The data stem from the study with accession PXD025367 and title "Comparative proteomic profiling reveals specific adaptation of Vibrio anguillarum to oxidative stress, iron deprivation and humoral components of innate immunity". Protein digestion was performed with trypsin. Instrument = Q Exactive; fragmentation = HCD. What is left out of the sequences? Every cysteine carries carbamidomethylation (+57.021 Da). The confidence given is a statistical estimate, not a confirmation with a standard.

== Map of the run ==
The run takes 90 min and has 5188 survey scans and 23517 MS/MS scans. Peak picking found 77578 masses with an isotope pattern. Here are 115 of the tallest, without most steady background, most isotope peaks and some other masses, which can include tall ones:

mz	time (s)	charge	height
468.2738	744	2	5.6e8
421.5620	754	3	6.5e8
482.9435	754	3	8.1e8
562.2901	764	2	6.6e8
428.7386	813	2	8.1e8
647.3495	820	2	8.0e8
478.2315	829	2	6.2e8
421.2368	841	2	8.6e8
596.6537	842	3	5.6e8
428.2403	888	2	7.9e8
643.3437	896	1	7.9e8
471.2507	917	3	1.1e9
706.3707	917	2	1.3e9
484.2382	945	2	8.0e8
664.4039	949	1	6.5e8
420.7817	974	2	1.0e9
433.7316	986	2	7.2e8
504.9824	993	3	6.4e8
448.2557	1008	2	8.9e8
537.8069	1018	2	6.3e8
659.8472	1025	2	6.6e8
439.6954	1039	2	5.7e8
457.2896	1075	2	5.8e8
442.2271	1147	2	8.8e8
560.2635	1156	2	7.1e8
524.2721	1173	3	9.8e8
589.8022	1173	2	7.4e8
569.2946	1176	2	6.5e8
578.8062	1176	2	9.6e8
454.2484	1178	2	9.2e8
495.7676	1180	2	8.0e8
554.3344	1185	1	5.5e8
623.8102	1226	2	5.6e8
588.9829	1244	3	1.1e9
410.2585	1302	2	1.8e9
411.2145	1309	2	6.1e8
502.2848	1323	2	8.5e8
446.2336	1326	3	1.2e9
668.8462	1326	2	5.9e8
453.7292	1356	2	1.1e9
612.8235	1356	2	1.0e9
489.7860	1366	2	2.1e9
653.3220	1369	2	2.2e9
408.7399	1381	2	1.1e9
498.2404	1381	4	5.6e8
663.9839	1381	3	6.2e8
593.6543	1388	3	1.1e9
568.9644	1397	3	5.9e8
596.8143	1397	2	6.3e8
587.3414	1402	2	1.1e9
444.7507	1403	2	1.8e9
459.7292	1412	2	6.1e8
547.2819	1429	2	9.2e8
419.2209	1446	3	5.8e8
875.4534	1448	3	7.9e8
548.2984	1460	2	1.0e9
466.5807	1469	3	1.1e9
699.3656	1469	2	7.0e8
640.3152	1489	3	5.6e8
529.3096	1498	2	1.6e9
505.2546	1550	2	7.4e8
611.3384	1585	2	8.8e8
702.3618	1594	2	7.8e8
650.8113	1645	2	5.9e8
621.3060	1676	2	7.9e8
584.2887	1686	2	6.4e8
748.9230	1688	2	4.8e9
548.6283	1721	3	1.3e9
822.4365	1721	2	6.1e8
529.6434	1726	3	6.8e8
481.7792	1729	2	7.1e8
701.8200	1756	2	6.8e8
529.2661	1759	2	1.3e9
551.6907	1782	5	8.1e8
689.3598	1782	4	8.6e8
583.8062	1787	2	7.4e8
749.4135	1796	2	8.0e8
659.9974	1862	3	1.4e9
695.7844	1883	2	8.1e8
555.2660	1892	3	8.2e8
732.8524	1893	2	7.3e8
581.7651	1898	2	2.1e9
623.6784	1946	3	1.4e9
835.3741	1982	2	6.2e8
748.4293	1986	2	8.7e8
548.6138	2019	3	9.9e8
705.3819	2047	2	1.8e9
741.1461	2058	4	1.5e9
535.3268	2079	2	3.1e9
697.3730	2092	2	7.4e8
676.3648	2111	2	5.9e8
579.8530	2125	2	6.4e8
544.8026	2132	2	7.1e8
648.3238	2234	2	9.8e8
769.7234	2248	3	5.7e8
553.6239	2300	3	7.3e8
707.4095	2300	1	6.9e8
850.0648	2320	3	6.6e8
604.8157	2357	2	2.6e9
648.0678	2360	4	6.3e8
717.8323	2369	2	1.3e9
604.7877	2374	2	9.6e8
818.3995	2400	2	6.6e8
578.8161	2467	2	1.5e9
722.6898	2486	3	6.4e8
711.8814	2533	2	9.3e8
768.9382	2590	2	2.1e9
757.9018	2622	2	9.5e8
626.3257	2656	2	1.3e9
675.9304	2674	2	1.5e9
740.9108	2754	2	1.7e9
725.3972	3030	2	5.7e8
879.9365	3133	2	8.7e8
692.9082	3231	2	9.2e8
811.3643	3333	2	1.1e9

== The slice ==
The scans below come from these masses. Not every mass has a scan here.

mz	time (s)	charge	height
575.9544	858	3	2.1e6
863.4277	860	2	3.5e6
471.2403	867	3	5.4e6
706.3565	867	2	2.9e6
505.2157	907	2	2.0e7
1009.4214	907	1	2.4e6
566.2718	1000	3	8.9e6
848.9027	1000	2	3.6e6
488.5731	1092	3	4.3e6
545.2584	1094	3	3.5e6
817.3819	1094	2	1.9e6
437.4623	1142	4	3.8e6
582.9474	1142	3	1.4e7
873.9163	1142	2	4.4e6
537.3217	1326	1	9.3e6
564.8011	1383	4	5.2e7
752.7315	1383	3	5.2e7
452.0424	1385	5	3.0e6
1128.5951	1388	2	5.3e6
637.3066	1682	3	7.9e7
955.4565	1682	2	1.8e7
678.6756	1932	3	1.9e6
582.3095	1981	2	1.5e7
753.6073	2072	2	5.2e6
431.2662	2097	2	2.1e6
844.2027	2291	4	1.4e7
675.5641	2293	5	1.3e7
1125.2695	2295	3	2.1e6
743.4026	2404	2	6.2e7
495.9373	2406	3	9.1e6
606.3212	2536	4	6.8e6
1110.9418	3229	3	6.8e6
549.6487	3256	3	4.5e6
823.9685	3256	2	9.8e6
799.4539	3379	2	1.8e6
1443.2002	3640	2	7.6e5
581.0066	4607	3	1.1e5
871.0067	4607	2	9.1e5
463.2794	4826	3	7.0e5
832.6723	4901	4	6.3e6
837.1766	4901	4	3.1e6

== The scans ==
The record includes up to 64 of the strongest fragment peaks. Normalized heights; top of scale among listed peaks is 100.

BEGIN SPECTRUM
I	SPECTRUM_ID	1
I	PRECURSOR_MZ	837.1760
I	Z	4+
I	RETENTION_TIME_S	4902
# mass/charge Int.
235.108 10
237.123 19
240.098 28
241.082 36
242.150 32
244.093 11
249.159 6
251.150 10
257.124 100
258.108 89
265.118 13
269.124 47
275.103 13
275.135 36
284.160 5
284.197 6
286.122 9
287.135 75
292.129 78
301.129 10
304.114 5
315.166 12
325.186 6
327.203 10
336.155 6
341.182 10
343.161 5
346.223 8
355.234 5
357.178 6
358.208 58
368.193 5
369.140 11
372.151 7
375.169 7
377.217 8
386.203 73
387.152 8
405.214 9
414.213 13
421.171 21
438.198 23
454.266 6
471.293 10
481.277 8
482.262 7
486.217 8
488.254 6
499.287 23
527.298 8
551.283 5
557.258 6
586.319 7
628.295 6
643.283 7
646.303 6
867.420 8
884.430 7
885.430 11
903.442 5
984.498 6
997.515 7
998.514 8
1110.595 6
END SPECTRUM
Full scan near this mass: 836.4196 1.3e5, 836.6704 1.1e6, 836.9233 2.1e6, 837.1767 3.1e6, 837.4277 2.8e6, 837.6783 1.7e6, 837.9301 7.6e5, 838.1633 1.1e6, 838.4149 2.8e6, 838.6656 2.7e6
Match: ATNVLSDTTVAAM(+15.99)TYAGILQDQVYHILYQQ via the M+2 peak
P(correct): 85%
Fragment assignments: 242.150 internal VAA, 257.124 y2-H2O+, 258.108 y2-NH3+, 269.124 b3-H2O+, 275.135 y2+, 284.197 internal GIL, 287.135 b3+, 292.129 internal YAG, 304.114 internal SDT, 315.166 internal TNV, 327.203 internal NVL, 336.155 internal TYA, 343.161 internal DQV, 355.234 internal ILQ, 357.178 internal LQD, 358.208 a4+, 368.193 b4-H2O+, 372.151 internal QDQ, 386.203 b4+, 405.214 internal LYQ, 414.213 internal YHI, 421.171 y3-NH3+, 438.198 y3+, 471.293 a5+, 481.277 b5-H2O+, 482.262 b5-NH3+, 499.287 b5+, 527.298 internal YHIL, 551.283 y4+, 586.319 b6+, 885.430 b9-H2O+, 903.442 b9+, 984.498 b10-H2O+

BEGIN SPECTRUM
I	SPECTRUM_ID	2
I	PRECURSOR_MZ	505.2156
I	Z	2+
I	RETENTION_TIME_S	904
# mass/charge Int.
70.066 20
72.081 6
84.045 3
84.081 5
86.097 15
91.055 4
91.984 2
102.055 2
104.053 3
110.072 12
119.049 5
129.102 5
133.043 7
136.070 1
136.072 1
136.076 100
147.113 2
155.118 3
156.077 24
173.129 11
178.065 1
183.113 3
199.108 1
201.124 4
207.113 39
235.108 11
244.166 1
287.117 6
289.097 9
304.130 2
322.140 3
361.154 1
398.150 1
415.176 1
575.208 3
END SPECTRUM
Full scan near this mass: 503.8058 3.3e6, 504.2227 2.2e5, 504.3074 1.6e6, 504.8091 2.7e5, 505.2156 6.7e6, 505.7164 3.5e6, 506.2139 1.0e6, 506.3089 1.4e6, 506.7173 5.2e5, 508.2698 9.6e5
Match: YASICQMH
P(correct): 99%
Fragment assignments: 84.045 immonium Q-NH3, 86.097 immonium L/I, 104.053 immonium M, 110.072 immonium H, 133.043 immonium C(cam), 136.076 immonium Y, 156.077 y1+, 173.129 internal SI-CO, 183.113 internal SI-H2O, 201.124 internal SI, 207.113 a2+, 235.108 b2+, 287.117 y2+, 289.097 internal CQ, 304.130 b3-H2O+, 322.140 b3+, 361.154 internal SIC, 398.150 y3-NH3+, 415.176 y3+, 575.208 y4+

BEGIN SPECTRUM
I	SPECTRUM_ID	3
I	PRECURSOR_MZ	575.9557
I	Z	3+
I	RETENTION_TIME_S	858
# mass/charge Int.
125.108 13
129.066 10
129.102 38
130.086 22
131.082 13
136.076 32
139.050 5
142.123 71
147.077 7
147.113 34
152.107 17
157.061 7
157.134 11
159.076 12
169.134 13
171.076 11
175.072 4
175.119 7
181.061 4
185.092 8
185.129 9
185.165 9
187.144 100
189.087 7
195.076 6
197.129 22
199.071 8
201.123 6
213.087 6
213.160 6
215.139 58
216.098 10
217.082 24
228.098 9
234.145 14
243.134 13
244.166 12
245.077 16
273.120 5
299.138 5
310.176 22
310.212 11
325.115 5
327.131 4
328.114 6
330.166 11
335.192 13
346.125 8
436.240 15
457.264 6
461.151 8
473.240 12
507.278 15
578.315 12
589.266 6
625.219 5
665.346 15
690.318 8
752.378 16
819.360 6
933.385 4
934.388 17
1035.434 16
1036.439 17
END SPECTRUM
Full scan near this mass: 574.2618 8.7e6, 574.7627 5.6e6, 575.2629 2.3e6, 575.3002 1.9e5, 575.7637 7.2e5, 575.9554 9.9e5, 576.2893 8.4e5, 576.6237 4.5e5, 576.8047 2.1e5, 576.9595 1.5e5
Match: LTLESQGSSASSAATTSK
P(correct): 99%
Fragment assignments: 129.102 y1-H2O+, 130.086 y1-NH3+, 147.113 y1+, 187.144 a2+, 197.129 b2-H2O+, 215.139 b2+, 234.145 y2+, 273.120 internal SQG, 310.212 b3-H2O+, 330.166 internal LES, 335.192 y3+, 436.240 y4+, 457.264 b4+, 507.278 y5+, 578.315 y6+, 665.346 y7+, 752.378 y8+

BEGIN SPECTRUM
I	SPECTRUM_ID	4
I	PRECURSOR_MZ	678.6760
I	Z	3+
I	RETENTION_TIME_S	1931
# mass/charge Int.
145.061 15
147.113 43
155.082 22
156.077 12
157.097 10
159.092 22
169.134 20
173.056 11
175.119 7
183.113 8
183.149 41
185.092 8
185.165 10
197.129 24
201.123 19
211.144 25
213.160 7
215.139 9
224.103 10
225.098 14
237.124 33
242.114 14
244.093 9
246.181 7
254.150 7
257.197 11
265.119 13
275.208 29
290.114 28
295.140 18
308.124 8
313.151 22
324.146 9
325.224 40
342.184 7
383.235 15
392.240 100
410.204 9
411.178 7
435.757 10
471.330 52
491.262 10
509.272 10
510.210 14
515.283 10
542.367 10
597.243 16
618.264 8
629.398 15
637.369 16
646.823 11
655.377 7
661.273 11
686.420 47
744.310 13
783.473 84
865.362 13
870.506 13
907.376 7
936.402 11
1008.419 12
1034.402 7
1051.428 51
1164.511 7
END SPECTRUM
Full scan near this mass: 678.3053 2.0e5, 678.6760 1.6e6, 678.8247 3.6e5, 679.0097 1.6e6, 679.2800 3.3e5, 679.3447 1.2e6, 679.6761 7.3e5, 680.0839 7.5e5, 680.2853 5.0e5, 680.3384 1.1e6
Match: (+43.01)-TYFSHWADLSPGSAPVKK
P(correct): 90%
Fragment assignments: 145.061 b1+, 147.113 y1+, 155.082 internal PG, 157.097 internal SP-CO, 159.092 immonium W, 169.134 internal PV-CO, 183.113 internal LS-H2O, 185.092 internal SP, 197.129 internal PV, 201.123 internal LS, 224.103 internal SPG-H2O, 225.098 internal SH, 242.114 internal SPG, 257.197 y2-H2O+, 275.208 y2+, 290.114 b2-H2O+, 308.124 b2+, 313.151 internal PGSA, 324.146 internal HW, 325.224 internal PVK, 383.235 y8-H2O++, 392.240 y8++, 410.204 internal PGSAP, 411.178 internal SHW, 435.757 y9++, 471.330 y4+, 509.272 internal PGSAPV, 510.210 internal HWAD, 542.367 y5+, 629.398 y6+, 661.273 b5-H2O+, 686.420 y7+, 783.473 y8+, 865.362 b6+, 870.506 y9+, 936.402 b7+, 1051.428 b8+, 1164.511 b9+

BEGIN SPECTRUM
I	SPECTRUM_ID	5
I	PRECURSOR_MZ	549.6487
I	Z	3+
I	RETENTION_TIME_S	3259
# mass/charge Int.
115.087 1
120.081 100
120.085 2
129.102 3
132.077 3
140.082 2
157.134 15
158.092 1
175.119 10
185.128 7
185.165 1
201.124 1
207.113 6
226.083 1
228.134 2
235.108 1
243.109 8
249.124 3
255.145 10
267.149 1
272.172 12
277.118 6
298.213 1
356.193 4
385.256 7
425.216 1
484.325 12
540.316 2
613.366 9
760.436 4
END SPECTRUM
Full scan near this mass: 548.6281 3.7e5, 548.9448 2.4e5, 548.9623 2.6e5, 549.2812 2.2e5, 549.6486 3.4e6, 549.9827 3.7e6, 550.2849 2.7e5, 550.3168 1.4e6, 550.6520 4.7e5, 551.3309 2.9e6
Match: ALINQISFFEVIPR
P(correct): 99%
Fragment assignments: 120.081 immonium F, 157.134 a2+, 158.092 y1-NH3+, 175.119 y1+, 185.128 b2+, 201.124 internal IS, 207.113 internal SF-CO, 228.134 internal IN, 235.108 internal SF, 243.109 internal NQ, 249.124 internal FE-CO, 255.145 y2-NH3+, 272.172 y2+, 277.118 internal FE, 298.213 b3+, 356.193 internal INQ, 385.256 y3+, 484.325 y4+, 540.316 b5+, 613.366 y5+, 760.436 y6+

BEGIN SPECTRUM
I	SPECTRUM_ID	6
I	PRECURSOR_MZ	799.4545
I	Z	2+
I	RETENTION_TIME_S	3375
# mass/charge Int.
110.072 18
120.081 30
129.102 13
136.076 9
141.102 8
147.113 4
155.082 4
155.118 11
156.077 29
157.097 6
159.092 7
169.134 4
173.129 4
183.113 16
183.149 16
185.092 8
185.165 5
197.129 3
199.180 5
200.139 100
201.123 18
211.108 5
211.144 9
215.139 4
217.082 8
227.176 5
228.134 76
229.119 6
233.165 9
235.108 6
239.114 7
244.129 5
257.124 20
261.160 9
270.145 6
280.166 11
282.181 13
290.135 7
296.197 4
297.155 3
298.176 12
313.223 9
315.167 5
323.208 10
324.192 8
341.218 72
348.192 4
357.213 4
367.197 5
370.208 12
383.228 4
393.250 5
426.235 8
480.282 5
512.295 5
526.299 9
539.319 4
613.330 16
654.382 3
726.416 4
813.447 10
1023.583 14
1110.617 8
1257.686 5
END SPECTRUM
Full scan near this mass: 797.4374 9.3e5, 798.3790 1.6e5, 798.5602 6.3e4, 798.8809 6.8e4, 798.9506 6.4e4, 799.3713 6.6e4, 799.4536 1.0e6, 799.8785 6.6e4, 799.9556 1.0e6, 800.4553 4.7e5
Match: NLLFSPISISGVLTH
P(correct): 99%
Fragment assignments: 110.072 immonium H, 120.081 immonium F, 129.102 internal GV-CO, 156.077 y1+, 157.097 internal GV, 173.129 internal IS-CO, 183.113 internal IS-H2O, 183.149 internal PI-CO, 185.092 internal SP, 197.129 internal LT-H2O, 199.180 internal LL-CO, 200.139 a2+, 201.123 internal IS, 211.108 b2-NH3+, 211.144 internal PI, 215.139 internal LT, 227.176 internal LL, 228.134 b2+, 233.165 internal LF-CO, 235.108 internal FS, 239.114 y2-H2O+, 244.129 internal SGV, 257.124 y2+, 261.160 internal LF, 280.166 internal SPI-H2O, 298.176 internal SPI, 313.223 a3+, 323.208 b3-H2O+, 324.192 b3-NH3+, 341.218 b3+, 348.192 internal LFS, 357.213 internal ISGV, 370.208 y3+, 512.295 y10++, 526.299 y5+, 613.330 y6+, 726.416 y7+, 813.447 y8+, 1023.583 y10+, 1110.617 y11+, 1257.686 y12+

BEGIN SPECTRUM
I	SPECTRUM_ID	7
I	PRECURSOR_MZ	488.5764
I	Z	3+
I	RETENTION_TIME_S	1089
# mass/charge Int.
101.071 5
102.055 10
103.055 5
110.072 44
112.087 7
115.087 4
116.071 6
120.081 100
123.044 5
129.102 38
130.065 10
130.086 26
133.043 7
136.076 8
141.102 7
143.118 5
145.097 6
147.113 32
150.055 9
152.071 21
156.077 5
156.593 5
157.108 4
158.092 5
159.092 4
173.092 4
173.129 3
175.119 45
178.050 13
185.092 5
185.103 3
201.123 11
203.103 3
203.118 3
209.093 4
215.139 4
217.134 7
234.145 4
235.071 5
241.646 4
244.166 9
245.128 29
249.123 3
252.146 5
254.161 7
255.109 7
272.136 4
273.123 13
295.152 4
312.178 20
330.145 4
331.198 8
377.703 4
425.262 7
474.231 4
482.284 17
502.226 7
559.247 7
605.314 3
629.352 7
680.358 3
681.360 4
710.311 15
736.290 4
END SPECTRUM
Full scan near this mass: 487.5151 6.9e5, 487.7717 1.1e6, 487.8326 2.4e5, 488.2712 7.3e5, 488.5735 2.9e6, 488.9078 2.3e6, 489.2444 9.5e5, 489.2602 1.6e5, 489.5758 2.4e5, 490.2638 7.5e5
Match: PRPWCFTTSPSK
P(correct): 30%
Fragment assignments: 112.087 immonium R-NH3, 120.081 immonium F, 129.102 y1-H2O+, 130.086 y1-NH3+, 133.043 immonium C(cam), 147.113 y1+, 159.092 immonium W, 234.145 y2+, 254.161 b2+, 331.198 y3+

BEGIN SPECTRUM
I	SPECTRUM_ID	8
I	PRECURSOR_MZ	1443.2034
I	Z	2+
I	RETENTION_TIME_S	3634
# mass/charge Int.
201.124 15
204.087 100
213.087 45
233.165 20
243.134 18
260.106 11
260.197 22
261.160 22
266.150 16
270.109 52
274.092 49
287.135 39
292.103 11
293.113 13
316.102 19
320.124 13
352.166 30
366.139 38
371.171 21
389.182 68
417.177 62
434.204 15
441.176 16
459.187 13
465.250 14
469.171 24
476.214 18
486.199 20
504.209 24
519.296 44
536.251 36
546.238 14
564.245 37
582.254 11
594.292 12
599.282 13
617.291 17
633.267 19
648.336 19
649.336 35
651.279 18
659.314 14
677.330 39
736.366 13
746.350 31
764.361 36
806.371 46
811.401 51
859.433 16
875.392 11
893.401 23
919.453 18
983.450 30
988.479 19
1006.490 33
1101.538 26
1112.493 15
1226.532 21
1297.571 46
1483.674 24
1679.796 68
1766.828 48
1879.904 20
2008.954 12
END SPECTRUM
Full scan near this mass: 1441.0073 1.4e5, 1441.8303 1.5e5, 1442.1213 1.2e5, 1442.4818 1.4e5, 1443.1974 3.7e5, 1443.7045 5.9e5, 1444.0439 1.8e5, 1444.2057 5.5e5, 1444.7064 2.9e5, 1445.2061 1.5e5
Match: LSPDGFFLEISPVSVANEGDYECVIK
P(correct): 99%
Fragment assignments: 201.124 b2+, 260.197 y2+, 270.109 internal PDG, 320.124 internal DGF, 352.166 internal GFF, 417.177 internal PDGF, 465.250 internal GFFL, 519.296 y4+, 564.245 internal PDGFF, 599.282 b6-H2O+, 617.291 b6+, 648.336 y5+, 677.330 internal PDGFFL, 736.366 a7+, 746.350 b7-H2O+, 764.361 b7+, 811.401 y6+, 859.433 b8-H2O+, 983.450 y8+, 988.479 b9-H2O+, 1006.490 b9+, 1112.493 y9+, 1226.532 y10+, 1297.571 y11+, 1483.674 y13+, 1679.796 y15+, 1766.828 y16+, 1879.904 y17+, 2008.954 y18+

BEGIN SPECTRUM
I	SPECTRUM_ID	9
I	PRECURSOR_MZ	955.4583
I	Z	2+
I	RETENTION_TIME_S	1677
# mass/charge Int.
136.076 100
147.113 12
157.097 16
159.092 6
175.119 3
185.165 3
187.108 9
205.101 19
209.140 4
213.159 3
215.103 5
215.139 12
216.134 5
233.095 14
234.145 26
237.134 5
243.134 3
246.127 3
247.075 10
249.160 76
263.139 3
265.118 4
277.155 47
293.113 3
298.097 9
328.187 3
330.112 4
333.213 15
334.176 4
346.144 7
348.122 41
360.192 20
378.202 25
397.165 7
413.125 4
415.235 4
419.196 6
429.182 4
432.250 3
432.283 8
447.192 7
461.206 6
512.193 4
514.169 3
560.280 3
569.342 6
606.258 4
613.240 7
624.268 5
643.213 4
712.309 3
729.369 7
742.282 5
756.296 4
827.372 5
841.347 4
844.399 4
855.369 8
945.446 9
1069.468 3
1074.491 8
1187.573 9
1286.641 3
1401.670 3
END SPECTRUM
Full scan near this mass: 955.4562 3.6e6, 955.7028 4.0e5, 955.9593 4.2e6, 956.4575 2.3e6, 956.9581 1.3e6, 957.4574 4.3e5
Match: YLTMDVLETDCHVVSK
P(correct): 99%
Fragment assignments: 136.076 immonium Y, 147.113 y1+, 185.165 internal VL-CO, 187.108 internal VS, 205.101 internal TM-CO, 209.140 internal HV-CO, 213.159 internal VL, 215.103 internal DV, 215.139 internal LT, 216.134 y2-H2O+, 233.095 internal TM, 234.145 y2+, 237.134 internal HV, 243.134 internal LE, 247.075 internal MD, 249.160 a2+, 277.155 b2+, 298.097 internal CH, 328.187 internal DVL, 330.112 internal TMD-H2O, 333.213 y3+, 346.144 internal MDV, 348.122 internal TMD, 360.192 b3-H2O+, 378.202 b3+, 397.165 internal CHV, 413.125 internal DCH, 432.283 y4+, 447.192 internal TMDV, 461.206 internal LTMD, 512.193 internal DCHV, 514.169 internal TDCH, 569.342 y5+, 606.258 b5-H2O+, 624.268 b5+, 729.369 y6+, 827.372 y7-NH3+, 844.399 y7+, 945.446 y8+, 1074.491 y9+, 1187.573 y10+, 1286.641 y11+, 1401.670 y12+

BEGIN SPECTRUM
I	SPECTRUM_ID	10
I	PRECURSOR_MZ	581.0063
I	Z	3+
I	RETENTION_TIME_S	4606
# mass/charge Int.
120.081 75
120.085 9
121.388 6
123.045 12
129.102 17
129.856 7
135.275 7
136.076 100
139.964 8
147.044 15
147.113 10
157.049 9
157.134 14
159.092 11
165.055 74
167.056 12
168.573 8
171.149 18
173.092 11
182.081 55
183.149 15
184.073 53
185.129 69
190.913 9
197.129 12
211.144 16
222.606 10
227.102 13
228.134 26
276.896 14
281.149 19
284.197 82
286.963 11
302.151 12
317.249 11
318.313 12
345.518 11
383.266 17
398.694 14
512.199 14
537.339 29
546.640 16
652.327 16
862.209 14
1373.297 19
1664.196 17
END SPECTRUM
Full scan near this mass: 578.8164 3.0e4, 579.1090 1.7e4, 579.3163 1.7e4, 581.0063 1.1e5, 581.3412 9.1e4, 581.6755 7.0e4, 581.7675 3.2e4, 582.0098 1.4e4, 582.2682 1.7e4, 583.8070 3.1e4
Match: LAVVPEMAPLVQVLVY
P(correct): 85%
Fragment assignments: 136.076 immonium Y, 157.134 a2+, 182.081 y1+, 185.129 b2+, 281.149 y2+, 284.197 b3+, 383.266 b4+, 537.339 internal PLVQV

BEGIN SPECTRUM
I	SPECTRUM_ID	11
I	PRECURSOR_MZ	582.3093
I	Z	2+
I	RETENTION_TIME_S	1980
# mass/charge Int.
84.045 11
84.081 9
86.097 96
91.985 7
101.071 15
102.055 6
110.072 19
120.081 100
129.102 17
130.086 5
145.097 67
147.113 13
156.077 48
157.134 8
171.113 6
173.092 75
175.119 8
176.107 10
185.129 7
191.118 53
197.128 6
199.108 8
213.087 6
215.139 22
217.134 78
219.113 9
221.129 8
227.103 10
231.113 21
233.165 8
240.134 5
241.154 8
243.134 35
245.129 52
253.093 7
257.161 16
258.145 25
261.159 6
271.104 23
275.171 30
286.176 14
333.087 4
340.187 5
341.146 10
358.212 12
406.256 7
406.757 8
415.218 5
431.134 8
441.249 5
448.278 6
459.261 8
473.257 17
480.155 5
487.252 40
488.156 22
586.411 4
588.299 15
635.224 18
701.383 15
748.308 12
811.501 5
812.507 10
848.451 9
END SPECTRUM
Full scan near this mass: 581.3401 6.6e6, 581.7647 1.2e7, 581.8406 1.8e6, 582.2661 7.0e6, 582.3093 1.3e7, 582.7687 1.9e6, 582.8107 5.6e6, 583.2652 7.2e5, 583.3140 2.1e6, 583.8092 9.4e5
Match: AFPFLTPDQK
P(correct): 99%
Fragment assignments: 84.045 immonium Q-NH3, 84.081 immonium K-NH3, 86.097 immonium L/I, 101.071 immonium Q, 120.081 immonium F, 129.102 y1-H2O+, 130.086 y1-NH3+, 147.113 y1+, 191.118 a2+, 219.113 b2+, 257.161 y2-H2O+, 258.145 y2-NH3+, 275.171 y2+, 341.146 internal PDQ, 358.212 internal PFL, 459.261 internal PFLT, 473.257 y8++, 487.252 y4+, 588.299 y5+, 701.383 y6+, 848.451 y7+

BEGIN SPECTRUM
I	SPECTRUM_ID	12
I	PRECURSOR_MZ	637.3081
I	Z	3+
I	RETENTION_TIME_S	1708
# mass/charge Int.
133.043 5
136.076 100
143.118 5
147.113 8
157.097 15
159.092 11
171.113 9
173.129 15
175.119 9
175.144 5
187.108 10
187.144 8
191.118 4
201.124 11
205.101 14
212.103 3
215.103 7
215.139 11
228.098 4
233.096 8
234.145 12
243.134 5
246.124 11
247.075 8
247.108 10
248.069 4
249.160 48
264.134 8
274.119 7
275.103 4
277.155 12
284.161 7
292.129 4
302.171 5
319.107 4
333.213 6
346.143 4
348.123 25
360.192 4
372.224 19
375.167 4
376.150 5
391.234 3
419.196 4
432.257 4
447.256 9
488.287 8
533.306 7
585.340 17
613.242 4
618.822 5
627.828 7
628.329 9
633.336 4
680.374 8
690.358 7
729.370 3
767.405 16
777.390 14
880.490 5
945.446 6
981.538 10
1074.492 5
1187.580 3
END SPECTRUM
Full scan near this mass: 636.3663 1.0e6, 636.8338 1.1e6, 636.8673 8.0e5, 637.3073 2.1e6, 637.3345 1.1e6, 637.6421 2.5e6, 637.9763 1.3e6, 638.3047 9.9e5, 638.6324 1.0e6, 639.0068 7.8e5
The same neutral mass as scan 9, at another charge. Recurring here: that scan's b2+, y1+, y2+, y3+, y6+, y8+, y9+ and y10+.
Match: YLTMDVLETDCHVVSK
P(correct): 95%
Fragment assignments: 133.043 immonium C(cam), 136.076 immonium Y, 147.113 y1+, 234.145 y2+, 249.160 a2+, 277.155 b2+, 333.213 y3+, 346.143 internal MDV, 348.123 internal TMD, 360.192 b3-H2O+, 729.370 y6+, 945.446 y8+, 1074.492 y9+, 1187.580 y10+

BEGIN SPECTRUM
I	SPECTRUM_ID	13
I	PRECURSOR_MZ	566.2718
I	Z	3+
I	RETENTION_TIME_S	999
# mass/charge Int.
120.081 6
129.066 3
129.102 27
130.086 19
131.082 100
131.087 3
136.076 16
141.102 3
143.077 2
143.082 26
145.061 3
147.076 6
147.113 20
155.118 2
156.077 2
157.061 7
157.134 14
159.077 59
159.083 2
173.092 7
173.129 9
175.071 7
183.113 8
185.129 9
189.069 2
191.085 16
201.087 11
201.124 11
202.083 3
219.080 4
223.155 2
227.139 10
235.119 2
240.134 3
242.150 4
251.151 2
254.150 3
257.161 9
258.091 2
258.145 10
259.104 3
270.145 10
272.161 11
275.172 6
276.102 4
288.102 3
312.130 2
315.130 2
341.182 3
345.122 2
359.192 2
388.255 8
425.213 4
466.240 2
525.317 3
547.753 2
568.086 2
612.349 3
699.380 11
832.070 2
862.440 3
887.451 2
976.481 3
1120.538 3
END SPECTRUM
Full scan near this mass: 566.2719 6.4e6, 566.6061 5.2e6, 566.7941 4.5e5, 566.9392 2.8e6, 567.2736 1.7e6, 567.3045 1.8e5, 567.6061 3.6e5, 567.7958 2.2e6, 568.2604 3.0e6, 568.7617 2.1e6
Match: SALSSMGSNYSSHLQK
P(correct): 99%
Fragment assignments: 129.102 y1-H2O+, 130.086 y1-NH3+, 131.082 a2+, 136.076 immonium Y, 145.061 internal GS, 147.076 internal SS-CO, 147.113 y1+, 157.061 internal SS-H2O, 157.134 internal AL-CO, 159.077 b2+, 173.129 internal LS-CO, 175.071 internal SS, 183.113 internal LS-H2O, 185.129 internal AL, 189.069 internal MG, 191.085 internal SM-CO, 201.124 internal LS, 202.083 internal SN, 219.080 internal SM, 223.155 internal HL-CO, 242.150 internal LQ, 251.151 internal HL, 254.150 b3-H2O+, 257.161 y2-H2O+, 258.091 internal SMG-H2O, 258.145 y2-NH3+, 259.104 internal GSN, 272.161 b3+, 275.172 y2+, 276.102 internal SMG, 312.130 internal SSH, 341.182 b4-H2O+, 359.192 b4+, 388.255 y3+, 425.213 internal SSHL, 466.240 internal SHLQ, 525.317 y4+, 612.349 y5+, 699.380 y6+, 862.440 y7+, 976.481 y8+, 1120.538 y10+

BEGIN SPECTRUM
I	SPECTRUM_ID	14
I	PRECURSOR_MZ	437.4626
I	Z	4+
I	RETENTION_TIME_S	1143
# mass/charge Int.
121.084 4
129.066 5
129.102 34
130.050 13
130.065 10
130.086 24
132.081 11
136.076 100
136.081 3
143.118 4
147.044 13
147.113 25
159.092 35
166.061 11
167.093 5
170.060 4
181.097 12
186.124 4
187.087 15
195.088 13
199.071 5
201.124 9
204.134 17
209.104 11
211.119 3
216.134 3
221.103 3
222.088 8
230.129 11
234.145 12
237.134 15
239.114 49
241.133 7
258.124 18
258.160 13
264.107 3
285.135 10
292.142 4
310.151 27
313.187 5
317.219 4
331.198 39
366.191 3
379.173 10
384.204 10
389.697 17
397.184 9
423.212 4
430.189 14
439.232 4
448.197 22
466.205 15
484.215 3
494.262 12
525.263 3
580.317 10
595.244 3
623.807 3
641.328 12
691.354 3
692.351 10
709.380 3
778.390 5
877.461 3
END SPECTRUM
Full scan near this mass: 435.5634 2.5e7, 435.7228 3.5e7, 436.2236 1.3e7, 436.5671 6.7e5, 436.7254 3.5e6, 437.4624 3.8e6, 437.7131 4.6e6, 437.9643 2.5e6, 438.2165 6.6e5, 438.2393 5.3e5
Match: THASSEAWVHFYPSK
P(correct): 99%
Fragment assignments: 129.102 y1-H2O+, 130.086 y1-NH3+, 136.076 immonium Y, 147.113 y1+, 159.092 immonium W, 209.104 internal HA, 211.119 a2+, 216.134 y2-H2O+, 221.103 b2-H2O+, 230.129 internal AW-CO, 234.145 y2+, 237.134 internal VH, 239.114 b2+, 258.124 internal AW, 285.135 internal HF, 292.142 b3-H2O+, 310.151 b3+, 313.187 y3-H2O+, 331.198 y3+, 379.173 b4-H2O+, 384.204 internal VHF, 389.697 y6++, 397.184 b4+, 423.212 internal WVH, 439.232 y7++, 448.197 internal HFY, 466.205 b5-H2O+, 484.215 b5+, 494.262 y4+, 595.244 b6-H2O+, 641.328 y5+, 778.390 y6+, 877.461 y7+

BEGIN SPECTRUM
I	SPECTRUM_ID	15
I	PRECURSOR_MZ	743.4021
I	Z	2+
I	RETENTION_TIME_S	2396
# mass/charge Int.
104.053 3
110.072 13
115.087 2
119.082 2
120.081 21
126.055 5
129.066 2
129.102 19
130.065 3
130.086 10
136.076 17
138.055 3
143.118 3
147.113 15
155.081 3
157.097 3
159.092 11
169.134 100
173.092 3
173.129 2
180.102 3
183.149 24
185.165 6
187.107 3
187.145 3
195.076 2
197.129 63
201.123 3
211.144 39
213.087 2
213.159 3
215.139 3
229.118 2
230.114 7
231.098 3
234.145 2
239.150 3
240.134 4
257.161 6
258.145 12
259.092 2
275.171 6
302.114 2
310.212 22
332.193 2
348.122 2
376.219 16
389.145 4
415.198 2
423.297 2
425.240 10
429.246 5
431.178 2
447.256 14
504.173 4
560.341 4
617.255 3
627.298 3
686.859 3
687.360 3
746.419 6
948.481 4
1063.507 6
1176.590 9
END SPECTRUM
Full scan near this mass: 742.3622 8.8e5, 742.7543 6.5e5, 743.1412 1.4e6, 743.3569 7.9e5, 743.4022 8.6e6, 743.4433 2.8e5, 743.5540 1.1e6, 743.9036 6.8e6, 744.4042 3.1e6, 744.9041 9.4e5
Match: IPVLDSDWLATQK
P(correct): 99%
Fragment assignments: 129.102 y1-H2O+, 130.086 y1-NH3+, 147.113 y1+, 159.092 immonium W, 183.149 a2+, 211.144 b2+, 257.161 y2-H2O+, 258.145 y2-NH3+, 275.171 y2+, 310.212 b3+, 376.219 y3+, 389.145 internal SDW, 415.198 internal DWL, 423.297 b4+, 425.240 internal PVLD, 429.246 y4-H2O+, 431.178 internal LDSD, 447.256 y4+, 504.173 internal DSDW, 560.341 y5+, 627.298 internal PVLDSD, 686.859 y12++, 687.360 y12++ isotope, 746.419 y6+, 948.481 y8+, 1063.507 y9+, 1176.590 y10+

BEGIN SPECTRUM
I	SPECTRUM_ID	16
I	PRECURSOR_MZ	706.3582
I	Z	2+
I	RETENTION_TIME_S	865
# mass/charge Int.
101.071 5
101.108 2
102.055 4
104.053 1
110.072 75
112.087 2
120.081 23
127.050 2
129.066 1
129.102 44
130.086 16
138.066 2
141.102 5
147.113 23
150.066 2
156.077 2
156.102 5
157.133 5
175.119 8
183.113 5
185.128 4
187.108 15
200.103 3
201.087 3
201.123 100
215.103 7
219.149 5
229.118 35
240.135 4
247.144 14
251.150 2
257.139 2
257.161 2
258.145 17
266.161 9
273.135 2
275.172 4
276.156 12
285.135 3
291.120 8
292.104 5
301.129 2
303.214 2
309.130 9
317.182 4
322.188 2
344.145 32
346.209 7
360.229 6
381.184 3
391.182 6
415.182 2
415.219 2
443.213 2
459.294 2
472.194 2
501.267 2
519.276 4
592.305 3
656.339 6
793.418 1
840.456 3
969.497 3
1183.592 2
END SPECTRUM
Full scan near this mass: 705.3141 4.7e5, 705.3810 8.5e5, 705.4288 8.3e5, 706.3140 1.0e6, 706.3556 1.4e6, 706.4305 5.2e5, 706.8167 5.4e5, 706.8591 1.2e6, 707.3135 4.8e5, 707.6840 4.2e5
Match: DIDVEALHKDEK
P(correct): 99%
Fragment assignments: 101.108 immonium K, 102.055 immonium E, 110.072 immonium H, 129.102 y1-H2O+, 130.086 y1-NH3+, 147.113 y1+, 157.133 internal AL-CO, 185.128 internal AL, 187.108 internal DV-CO, 201.087 internal EA, 201.123 a2+, 215.103 internal DV, 229.118 b2+, 251.150 internal LH, 258.145 y2-H2O+, 266.161 internal HK, 276.156 y2+, 322.188 internal ALH, 344.145 b3+, 391.182 y3+, 415.182 internal DVEA, 415.219 a4+, 443.213 b4+, 501.267 y4-H2O+, 519.276 y4+, 592.305 y10++, 656.339 y5+, 840.456 y7+, 969.497 y8+, 1183.592 y10+

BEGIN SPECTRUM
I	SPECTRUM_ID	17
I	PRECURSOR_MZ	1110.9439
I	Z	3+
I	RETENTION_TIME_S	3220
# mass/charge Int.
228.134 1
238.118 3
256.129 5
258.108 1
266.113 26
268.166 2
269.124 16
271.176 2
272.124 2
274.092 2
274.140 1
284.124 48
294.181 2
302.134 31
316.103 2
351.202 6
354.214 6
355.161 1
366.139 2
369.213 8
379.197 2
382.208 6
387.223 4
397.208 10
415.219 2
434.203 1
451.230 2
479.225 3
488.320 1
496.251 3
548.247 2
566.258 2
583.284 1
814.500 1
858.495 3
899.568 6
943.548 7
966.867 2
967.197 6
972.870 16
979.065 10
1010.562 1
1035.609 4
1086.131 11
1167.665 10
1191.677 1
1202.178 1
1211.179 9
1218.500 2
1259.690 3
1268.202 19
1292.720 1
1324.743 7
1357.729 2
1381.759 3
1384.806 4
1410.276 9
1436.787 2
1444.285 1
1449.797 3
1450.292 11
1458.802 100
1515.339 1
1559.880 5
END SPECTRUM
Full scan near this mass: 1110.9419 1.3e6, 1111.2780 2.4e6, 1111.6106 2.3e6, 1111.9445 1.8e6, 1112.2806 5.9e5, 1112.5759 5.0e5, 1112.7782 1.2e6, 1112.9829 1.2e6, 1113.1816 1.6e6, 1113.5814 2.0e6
Match: EATIPGNLNSYTIAGLRPGITYEGQLISILR
P(correct): 99%
Fragment assignments: 228.134 internal NL, 268.166 internal IPG, 269.124 internal PGN, 271.176 y2-NH3+, 274.140 a3+, 284.124 b3-H2O+, 302.134 b3+, 369.213 internal TIPG, 382.208 internal IPGN, 387.223 a4+, 397.208 b4-H2O+, 415.219 b4+, 488.320 y4+, 496.251 internal PGNLN, 583.284 internal PGNLNS, 858.495 y15++, 899.568 y8+, 943.548 y17++, 979.065 y18++, 1010.562 y28+++, 1035.609 y19++, 1086.131 y20++, 1167.665 y21++, 1191.677 y10+, 1202.178 y22-H2O++, 1211.179 y22++, 1259.690 y23-NH3++, 1268.202 y23++, 1292.720 y11+, 1324.743 y24++, 1381.759 y25++, 1410.276 y26++, 1449.797 y27-H2O++, 1450.292 y27-NH3++, 1458.802 y27++, 1515.339 y28++, 1559.880 y14+

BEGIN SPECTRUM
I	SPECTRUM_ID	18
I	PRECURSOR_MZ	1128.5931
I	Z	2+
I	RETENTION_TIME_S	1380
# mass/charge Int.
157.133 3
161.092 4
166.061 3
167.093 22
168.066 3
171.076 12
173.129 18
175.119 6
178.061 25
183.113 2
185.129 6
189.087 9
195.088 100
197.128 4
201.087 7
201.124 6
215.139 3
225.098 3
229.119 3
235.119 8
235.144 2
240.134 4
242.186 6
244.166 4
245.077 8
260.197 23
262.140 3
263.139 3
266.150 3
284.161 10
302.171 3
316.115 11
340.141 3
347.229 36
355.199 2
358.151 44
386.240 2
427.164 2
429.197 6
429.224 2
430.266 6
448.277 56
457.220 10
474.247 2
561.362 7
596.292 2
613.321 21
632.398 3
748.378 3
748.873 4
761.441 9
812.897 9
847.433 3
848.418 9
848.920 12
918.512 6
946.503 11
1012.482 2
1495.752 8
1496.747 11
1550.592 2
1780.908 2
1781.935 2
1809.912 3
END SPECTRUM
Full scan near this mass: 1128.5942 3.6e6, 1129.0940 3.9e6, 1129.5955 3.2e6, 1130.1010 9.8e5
Match: GHYVRPHVGTYLDEAITSIK
P(correct): 99%
Fragment assignments: 157.133 internal AI-CO, 161.092 internal TS-CO, 167.093 a2+, 171.076 internal TS-H2O, 173.129 internal SI-CO, 183.113 internal SI-H2O, 185.129 internal AI, 189.087 internal TS, 195.088 b2+, 197.128 internal IT-H2O, 201.087 internal EA, 201.124 internal SI, 215.139 internal IT, 229.119 internal LD, 235.119 internal PH, 235.144 internal YV-CO, 242.186 y2-H2O+, 245.077 internal DE, 260.197 y2+, 263.139 internal YV, 284.161 internal ITS-H2O, 302.171 internal ITS, 316.115 internal DEA, 340.141 b3-H2O+, 347.229 y3+, 358.151 b3+, 429.197 internal LDEA, 429.224 a4+, 430.266 y4-H2O+, 448.277 y4+, 457.220 b4+, 561.362 y5+, 596.292 b5-NH3+, 613.321 b5+, 632.398 y6+, 748.378 b13++, 748.873 b13++ isotope, 761.441 y7+, 812.897 b14++, 847.433 b7+, 848.418 b15++, 848.920 b15++ isotope, 918.512 a8+, 946.503 b8+, 1495.752 b13+, 1496.747 b13+ isotope

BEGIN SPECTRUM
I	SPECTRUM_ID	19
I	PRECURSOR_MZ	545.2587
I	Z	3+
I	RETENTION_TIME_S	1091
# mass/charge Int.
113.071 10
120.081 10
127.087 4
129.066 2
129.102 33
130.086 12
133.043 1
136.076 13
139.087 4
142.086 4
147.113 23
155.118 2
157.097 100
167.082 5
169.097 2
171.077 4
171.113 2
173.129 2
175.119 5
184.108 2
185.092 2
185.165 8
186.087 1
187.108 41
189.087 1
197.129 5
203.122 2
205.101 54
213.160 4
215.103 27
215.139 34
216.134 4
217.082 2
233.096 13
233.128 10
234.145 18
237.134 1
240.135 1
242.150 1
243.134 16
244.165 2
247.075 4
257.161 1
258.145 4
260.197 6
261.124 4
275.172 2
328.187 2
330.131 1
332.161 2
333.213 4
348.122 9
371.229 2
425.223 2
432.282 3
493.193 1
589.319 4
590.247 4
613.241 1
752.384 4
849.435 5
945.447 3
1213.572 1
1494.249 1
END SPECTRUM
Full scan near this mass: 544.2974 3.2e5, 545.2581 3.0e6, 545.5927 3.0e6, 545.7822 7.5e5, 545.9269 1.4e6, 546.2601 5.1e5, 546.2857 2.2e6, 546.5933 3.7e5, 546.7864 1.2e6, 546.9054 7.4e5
Against scan 9, the neutral mass is about 276.15 Da lighter. Shared peaks include scan 9's y1+, y2+, y3+, y4+ and y8+. Moved by the same mass: scan 9's b5+ to 348.122 (b3+ here).
Match: TMDVLETDCHVVSK
P(correct): 99%
Fragment assignments: 129.102 y1-H2O+, 130.086 y1-NH3+, 133.043 immonium C(cam), 147.113 y1+, 205.101 a2+, 216.134 y2-H2O+, 233.096 b2+, 234.145 y2+, 328.187 internal DVL, 333.213 y3+, 348.122 b3+, 432.282 y4+, 945.447 y8+

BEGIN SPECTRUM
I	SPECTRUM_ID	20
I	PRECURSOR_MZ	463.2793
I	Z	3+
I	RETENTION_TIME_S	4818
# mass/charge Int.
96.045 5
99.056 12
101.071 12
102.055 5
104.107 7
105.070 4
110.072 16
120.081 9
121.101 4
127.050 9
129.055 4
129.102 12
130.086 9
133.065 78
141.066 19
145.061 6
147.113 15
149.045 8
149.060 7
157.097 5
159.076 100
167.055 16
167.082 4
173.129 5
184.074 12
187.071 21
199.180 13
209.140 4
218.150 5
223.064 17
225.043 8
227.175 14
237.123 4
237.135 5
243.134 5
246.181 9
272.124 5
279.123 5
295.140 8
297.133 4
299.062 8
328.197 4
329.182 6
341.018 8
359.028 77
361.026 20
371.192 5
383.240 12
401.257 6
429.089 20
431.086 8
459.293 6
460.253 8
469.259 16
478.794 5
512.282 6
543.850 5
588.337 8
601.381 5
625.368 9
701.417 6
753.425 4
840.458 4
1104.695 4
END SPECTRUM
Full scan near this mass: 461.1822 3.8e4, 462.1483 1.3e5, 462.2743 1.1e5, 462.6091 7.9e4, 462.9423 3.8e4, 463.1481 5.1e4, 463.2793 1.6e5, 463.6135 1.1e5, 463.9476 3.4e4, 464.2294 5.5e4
Match: not identified

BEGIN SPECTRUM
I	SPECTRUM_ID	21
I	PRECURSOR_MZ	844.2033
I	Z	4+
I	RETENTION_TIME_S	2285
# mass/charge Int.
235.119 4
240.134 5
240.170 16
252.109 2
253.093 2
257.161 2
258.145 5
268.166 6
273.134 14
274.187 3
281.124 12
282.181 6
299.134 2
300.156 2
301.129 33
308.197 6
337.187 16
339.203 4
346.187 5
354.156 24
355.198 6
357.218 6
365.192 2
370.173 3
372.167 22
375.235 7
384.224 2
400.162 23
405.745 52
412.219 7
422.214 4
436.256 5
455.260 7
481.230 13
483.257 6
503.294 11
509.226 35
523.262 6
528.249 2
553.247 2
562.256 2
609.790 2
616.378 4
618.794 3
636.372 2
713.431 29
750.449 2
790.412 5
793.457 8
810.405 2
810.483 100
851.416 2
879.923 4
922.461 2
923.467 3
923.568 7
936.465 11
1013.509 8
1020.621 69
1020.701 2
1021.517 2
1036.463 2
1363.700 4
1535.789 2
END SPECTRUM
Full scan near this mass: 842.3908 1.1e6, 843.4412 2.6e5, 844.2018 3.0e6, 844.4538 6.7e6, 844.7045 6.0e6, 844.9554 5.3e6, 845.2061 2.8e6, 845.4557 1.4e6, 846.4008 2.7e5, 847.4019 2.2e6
Match: HYAHPIAMDSLLTGHGGLPGISGAPLPPIQTVR
P(correct): 99%
Fragment assignments: 235.119 internal HP, 240.134 internal GIS-H2O, 252.109 internal GHG, 257.161 y2-NH3+, 258.145 internal GIS, 268.166 internal GLP, 273.134 a2+, 274.187 y2+, 282.181 internal PIA, 301.129 b2+, 308.197 internal PLP, 339.203 internal PIQ, 354.156 b3-H2O+, 355.198 internal PGIS, 357.218 y6++, 365.192 internal HGGL, 372.167 b3+, 375.235 y3+, 405.745 y7++, 412.219 internal PGISG, 436.256 internal PPIQ, 481.230 a4+, 483.257 internal PGISGA, 503.294 y4+, 509.226 b4+, 528.249 internal PIAMD, 553.247 b10-H2O++, 562.256 b10++, 609.790 b11-H2O++, 616.378 y5+, 618.794 b11++, 636.372 internal PPIQTV, 713.431 y6+, 793.457 y7-NH3+, 810.483 y7+, 851.416 b16++, 879.923 b17++, 923.568 y8+, 936.465 b18++, 1013.509 b20++, 1020.621 y9+, 1036.463 b9+

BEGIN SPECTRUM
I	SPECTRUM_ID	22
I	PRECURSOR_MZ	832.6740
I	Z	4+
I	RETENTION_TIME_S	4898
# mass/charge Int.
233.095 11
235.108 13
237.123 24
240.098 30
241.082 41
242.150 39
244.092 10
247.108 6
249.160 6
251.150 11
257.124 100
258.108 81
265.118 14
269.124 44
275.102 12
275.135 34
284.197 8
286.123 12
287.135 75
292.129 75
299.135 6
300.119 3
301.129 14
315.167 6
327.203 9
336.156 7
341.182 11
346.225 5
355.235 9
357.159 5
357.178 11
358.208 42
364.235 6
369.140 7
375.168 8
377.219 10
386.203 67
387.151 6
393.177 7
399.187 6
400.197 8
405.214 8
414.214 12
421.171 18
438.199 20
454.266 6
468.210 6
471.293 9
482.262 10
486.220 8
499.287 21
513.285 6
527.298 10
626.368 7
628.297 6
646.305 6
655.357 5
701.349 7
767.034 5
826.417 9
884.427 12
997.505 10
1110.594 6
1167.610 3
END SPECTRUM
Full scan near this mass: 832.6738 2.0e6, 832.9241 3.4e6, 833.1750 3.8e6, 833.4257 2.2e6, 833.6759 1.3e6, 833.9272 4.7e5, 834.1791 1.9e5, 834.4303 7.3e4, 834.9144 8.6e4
Match: ATNVLSDTTVAAMTYAGILQDQVYHILYQQ
P(correct): 60%
Fragment assignments: 242.150 internal VAA, 257.124 y2-H2O+, 258.108 y2-NH3+, 269.124 b3-H2O+, 275.135 y2+, 284.197 internal GIL, 287.135 b3+, 292.129 internal YAG, 315.167 internal TNV, 327.203 internal NVL, 336.156 internal TYA, 355.235 internal ILQ, 357.178 internal LQD, 358.208 a4+, 364.235 internal HIL, 375.168 internal AAMT, 386.203 b4+, 393.177 internal TYAG, 400.197 internal VYH, 405.214 internal LYQ, 414.214 internal YHI, 421.171 y3-NH3+, 438.199 y3+, 471.293 a5+, 482.262 b5-NH3+, 499.287 b5+, 513.285 internal VYHI, 527.298 internal YHIL, 701.349 b7+

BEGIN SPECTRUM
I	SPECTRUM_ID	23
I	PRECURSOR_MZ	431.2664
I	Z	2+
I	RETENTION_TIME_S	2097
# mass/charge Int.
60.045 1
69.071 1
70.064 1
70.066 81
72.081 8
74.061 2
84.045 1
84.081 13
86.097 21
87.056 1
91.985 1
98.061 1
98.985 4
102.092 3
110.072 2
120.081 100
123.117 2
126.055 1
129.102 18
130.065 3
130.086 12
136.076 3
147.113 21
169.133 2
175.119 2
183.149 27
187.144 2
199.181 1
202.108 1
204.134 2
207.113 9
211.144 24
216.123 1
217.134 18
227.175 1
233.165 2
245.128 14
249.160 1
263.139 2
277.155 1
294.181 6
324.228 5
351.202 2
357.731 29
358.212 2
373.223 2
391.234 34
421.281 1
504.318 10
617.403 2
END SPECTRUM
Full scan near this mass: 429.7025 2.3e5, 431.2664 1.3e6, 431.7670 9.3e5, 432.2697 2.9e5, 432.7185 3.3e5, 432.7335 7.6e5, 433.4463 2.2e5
Match: FPIIPFK
P(correct): 99%
Fragment assignments: 70.066 immonium P, 84.081 immonium K-NH3, 86.097 immonium L/I, 120.081 immonium F, 129.102 y1-H2O+, 130.086 y1-NH3+, 147.113 y1+, 183.149 internal PI-CO, 199.181 internal II-CO, 211.144 internal PI, 217.134 a2+, 227.175 internal II, 245.128 b2+, 277.155 y2-NH3+, 294.181 y2+, 324.228 internal PII, 357.731 y6++, 358.212 b3+, 373.223 y3-H2O+, 391.234 y3+, 421.281 internal PIIP, 504.318 y4+, 617.403 y5+

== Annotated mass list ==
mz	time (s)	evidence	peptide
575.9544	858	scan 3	LTLESQGSSASSAATTSK
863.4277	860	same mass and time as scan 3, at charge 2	LTLESQGSSASSAATTSK
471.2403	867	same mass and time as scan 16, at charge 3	DIDVEALHKDEK
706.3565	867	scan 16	DIDVEALHKDEK
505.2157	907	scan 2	YASICQMH
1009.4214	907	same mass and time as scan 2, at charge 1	YASICQMH
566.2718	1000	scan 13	SALSSMGSNYSSHLQK
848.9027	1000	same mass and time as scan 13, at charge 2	SALSSMGSNYSSHLQK
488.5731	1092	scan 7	PRPWCFTTSPSK (only a guess)
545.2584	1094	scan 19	TMDVLETDCHVVSK
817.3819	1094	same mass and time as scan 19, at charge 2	TMDVLETDCHVVSK
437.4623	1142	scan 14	THASSEAWVHFYPSK
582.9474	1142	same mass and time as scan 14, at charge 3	THASSEAWVHFYPSK
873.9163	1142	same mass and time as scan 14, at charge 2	THASSEAWVHFYPSK
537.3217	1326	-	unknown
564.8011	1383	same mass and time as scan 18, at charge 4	GHYVRPHVGTYLDEAITSIK
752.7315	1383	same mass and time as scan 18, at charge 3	GHYVRPHVGTYLDEAITSIK
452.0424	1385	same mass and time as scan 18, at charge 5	GHYVRPHVGTYLDEAITSIK
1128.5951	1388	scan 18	GHYVRPHVGTYLDEAITSIK
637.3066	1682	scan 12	YLTMDVLETDCHVVSK
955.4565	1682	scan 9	YLTMDVLETDCHVVSK
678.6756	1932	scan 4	(+43.01)-TYFSHWADLSPGSAPVKK
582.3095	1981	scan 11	AFPFLTPDQK
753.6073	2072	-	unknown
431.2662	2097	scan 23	FPIIPFK
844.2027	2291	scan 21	HYAHPIAMDSLLTGHGGLPGISGAPLPPIQTVR
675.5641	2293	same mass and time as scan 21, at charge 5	HYAHPIAMDSLLTGHGGLPGISGAPLPPIQTVR
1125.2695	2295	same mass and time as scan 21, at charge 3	HYAHPIAMDSLLTGHGGLPGISGAPLPPIQTVR
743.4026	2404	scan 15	IPVLDSDWLATQK
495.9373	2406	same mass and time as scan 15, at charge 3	IPVLDSDWLATQK
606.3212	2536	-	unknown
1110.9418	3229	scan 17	EATIPGNLNSYTIAGLRPGITYEGQLISILR
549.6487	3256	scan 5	ALINQISFFEVIPR
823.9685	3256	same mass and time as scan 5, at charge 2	ALINQISFFEVIPR
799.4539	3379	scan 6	NLLFSPISISGVLTH
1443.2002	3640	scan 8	LSPDGFFLEISPVSVANEGDYECVIK
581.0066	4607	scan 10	LAVVPEMAPLVQVLVY
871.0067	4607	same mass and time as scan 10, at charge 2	LAVVPEMAPLVQVLVY
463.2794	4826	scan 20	unknown
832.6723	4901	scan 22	ATNVLSDTTVAAMTYAGILQDQVYHILYQQ (uncertain)
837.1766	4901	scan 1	ATNVLSDTTVAAM(+15.99)TYAGILQDQVYHILYQQ via the M+2 peak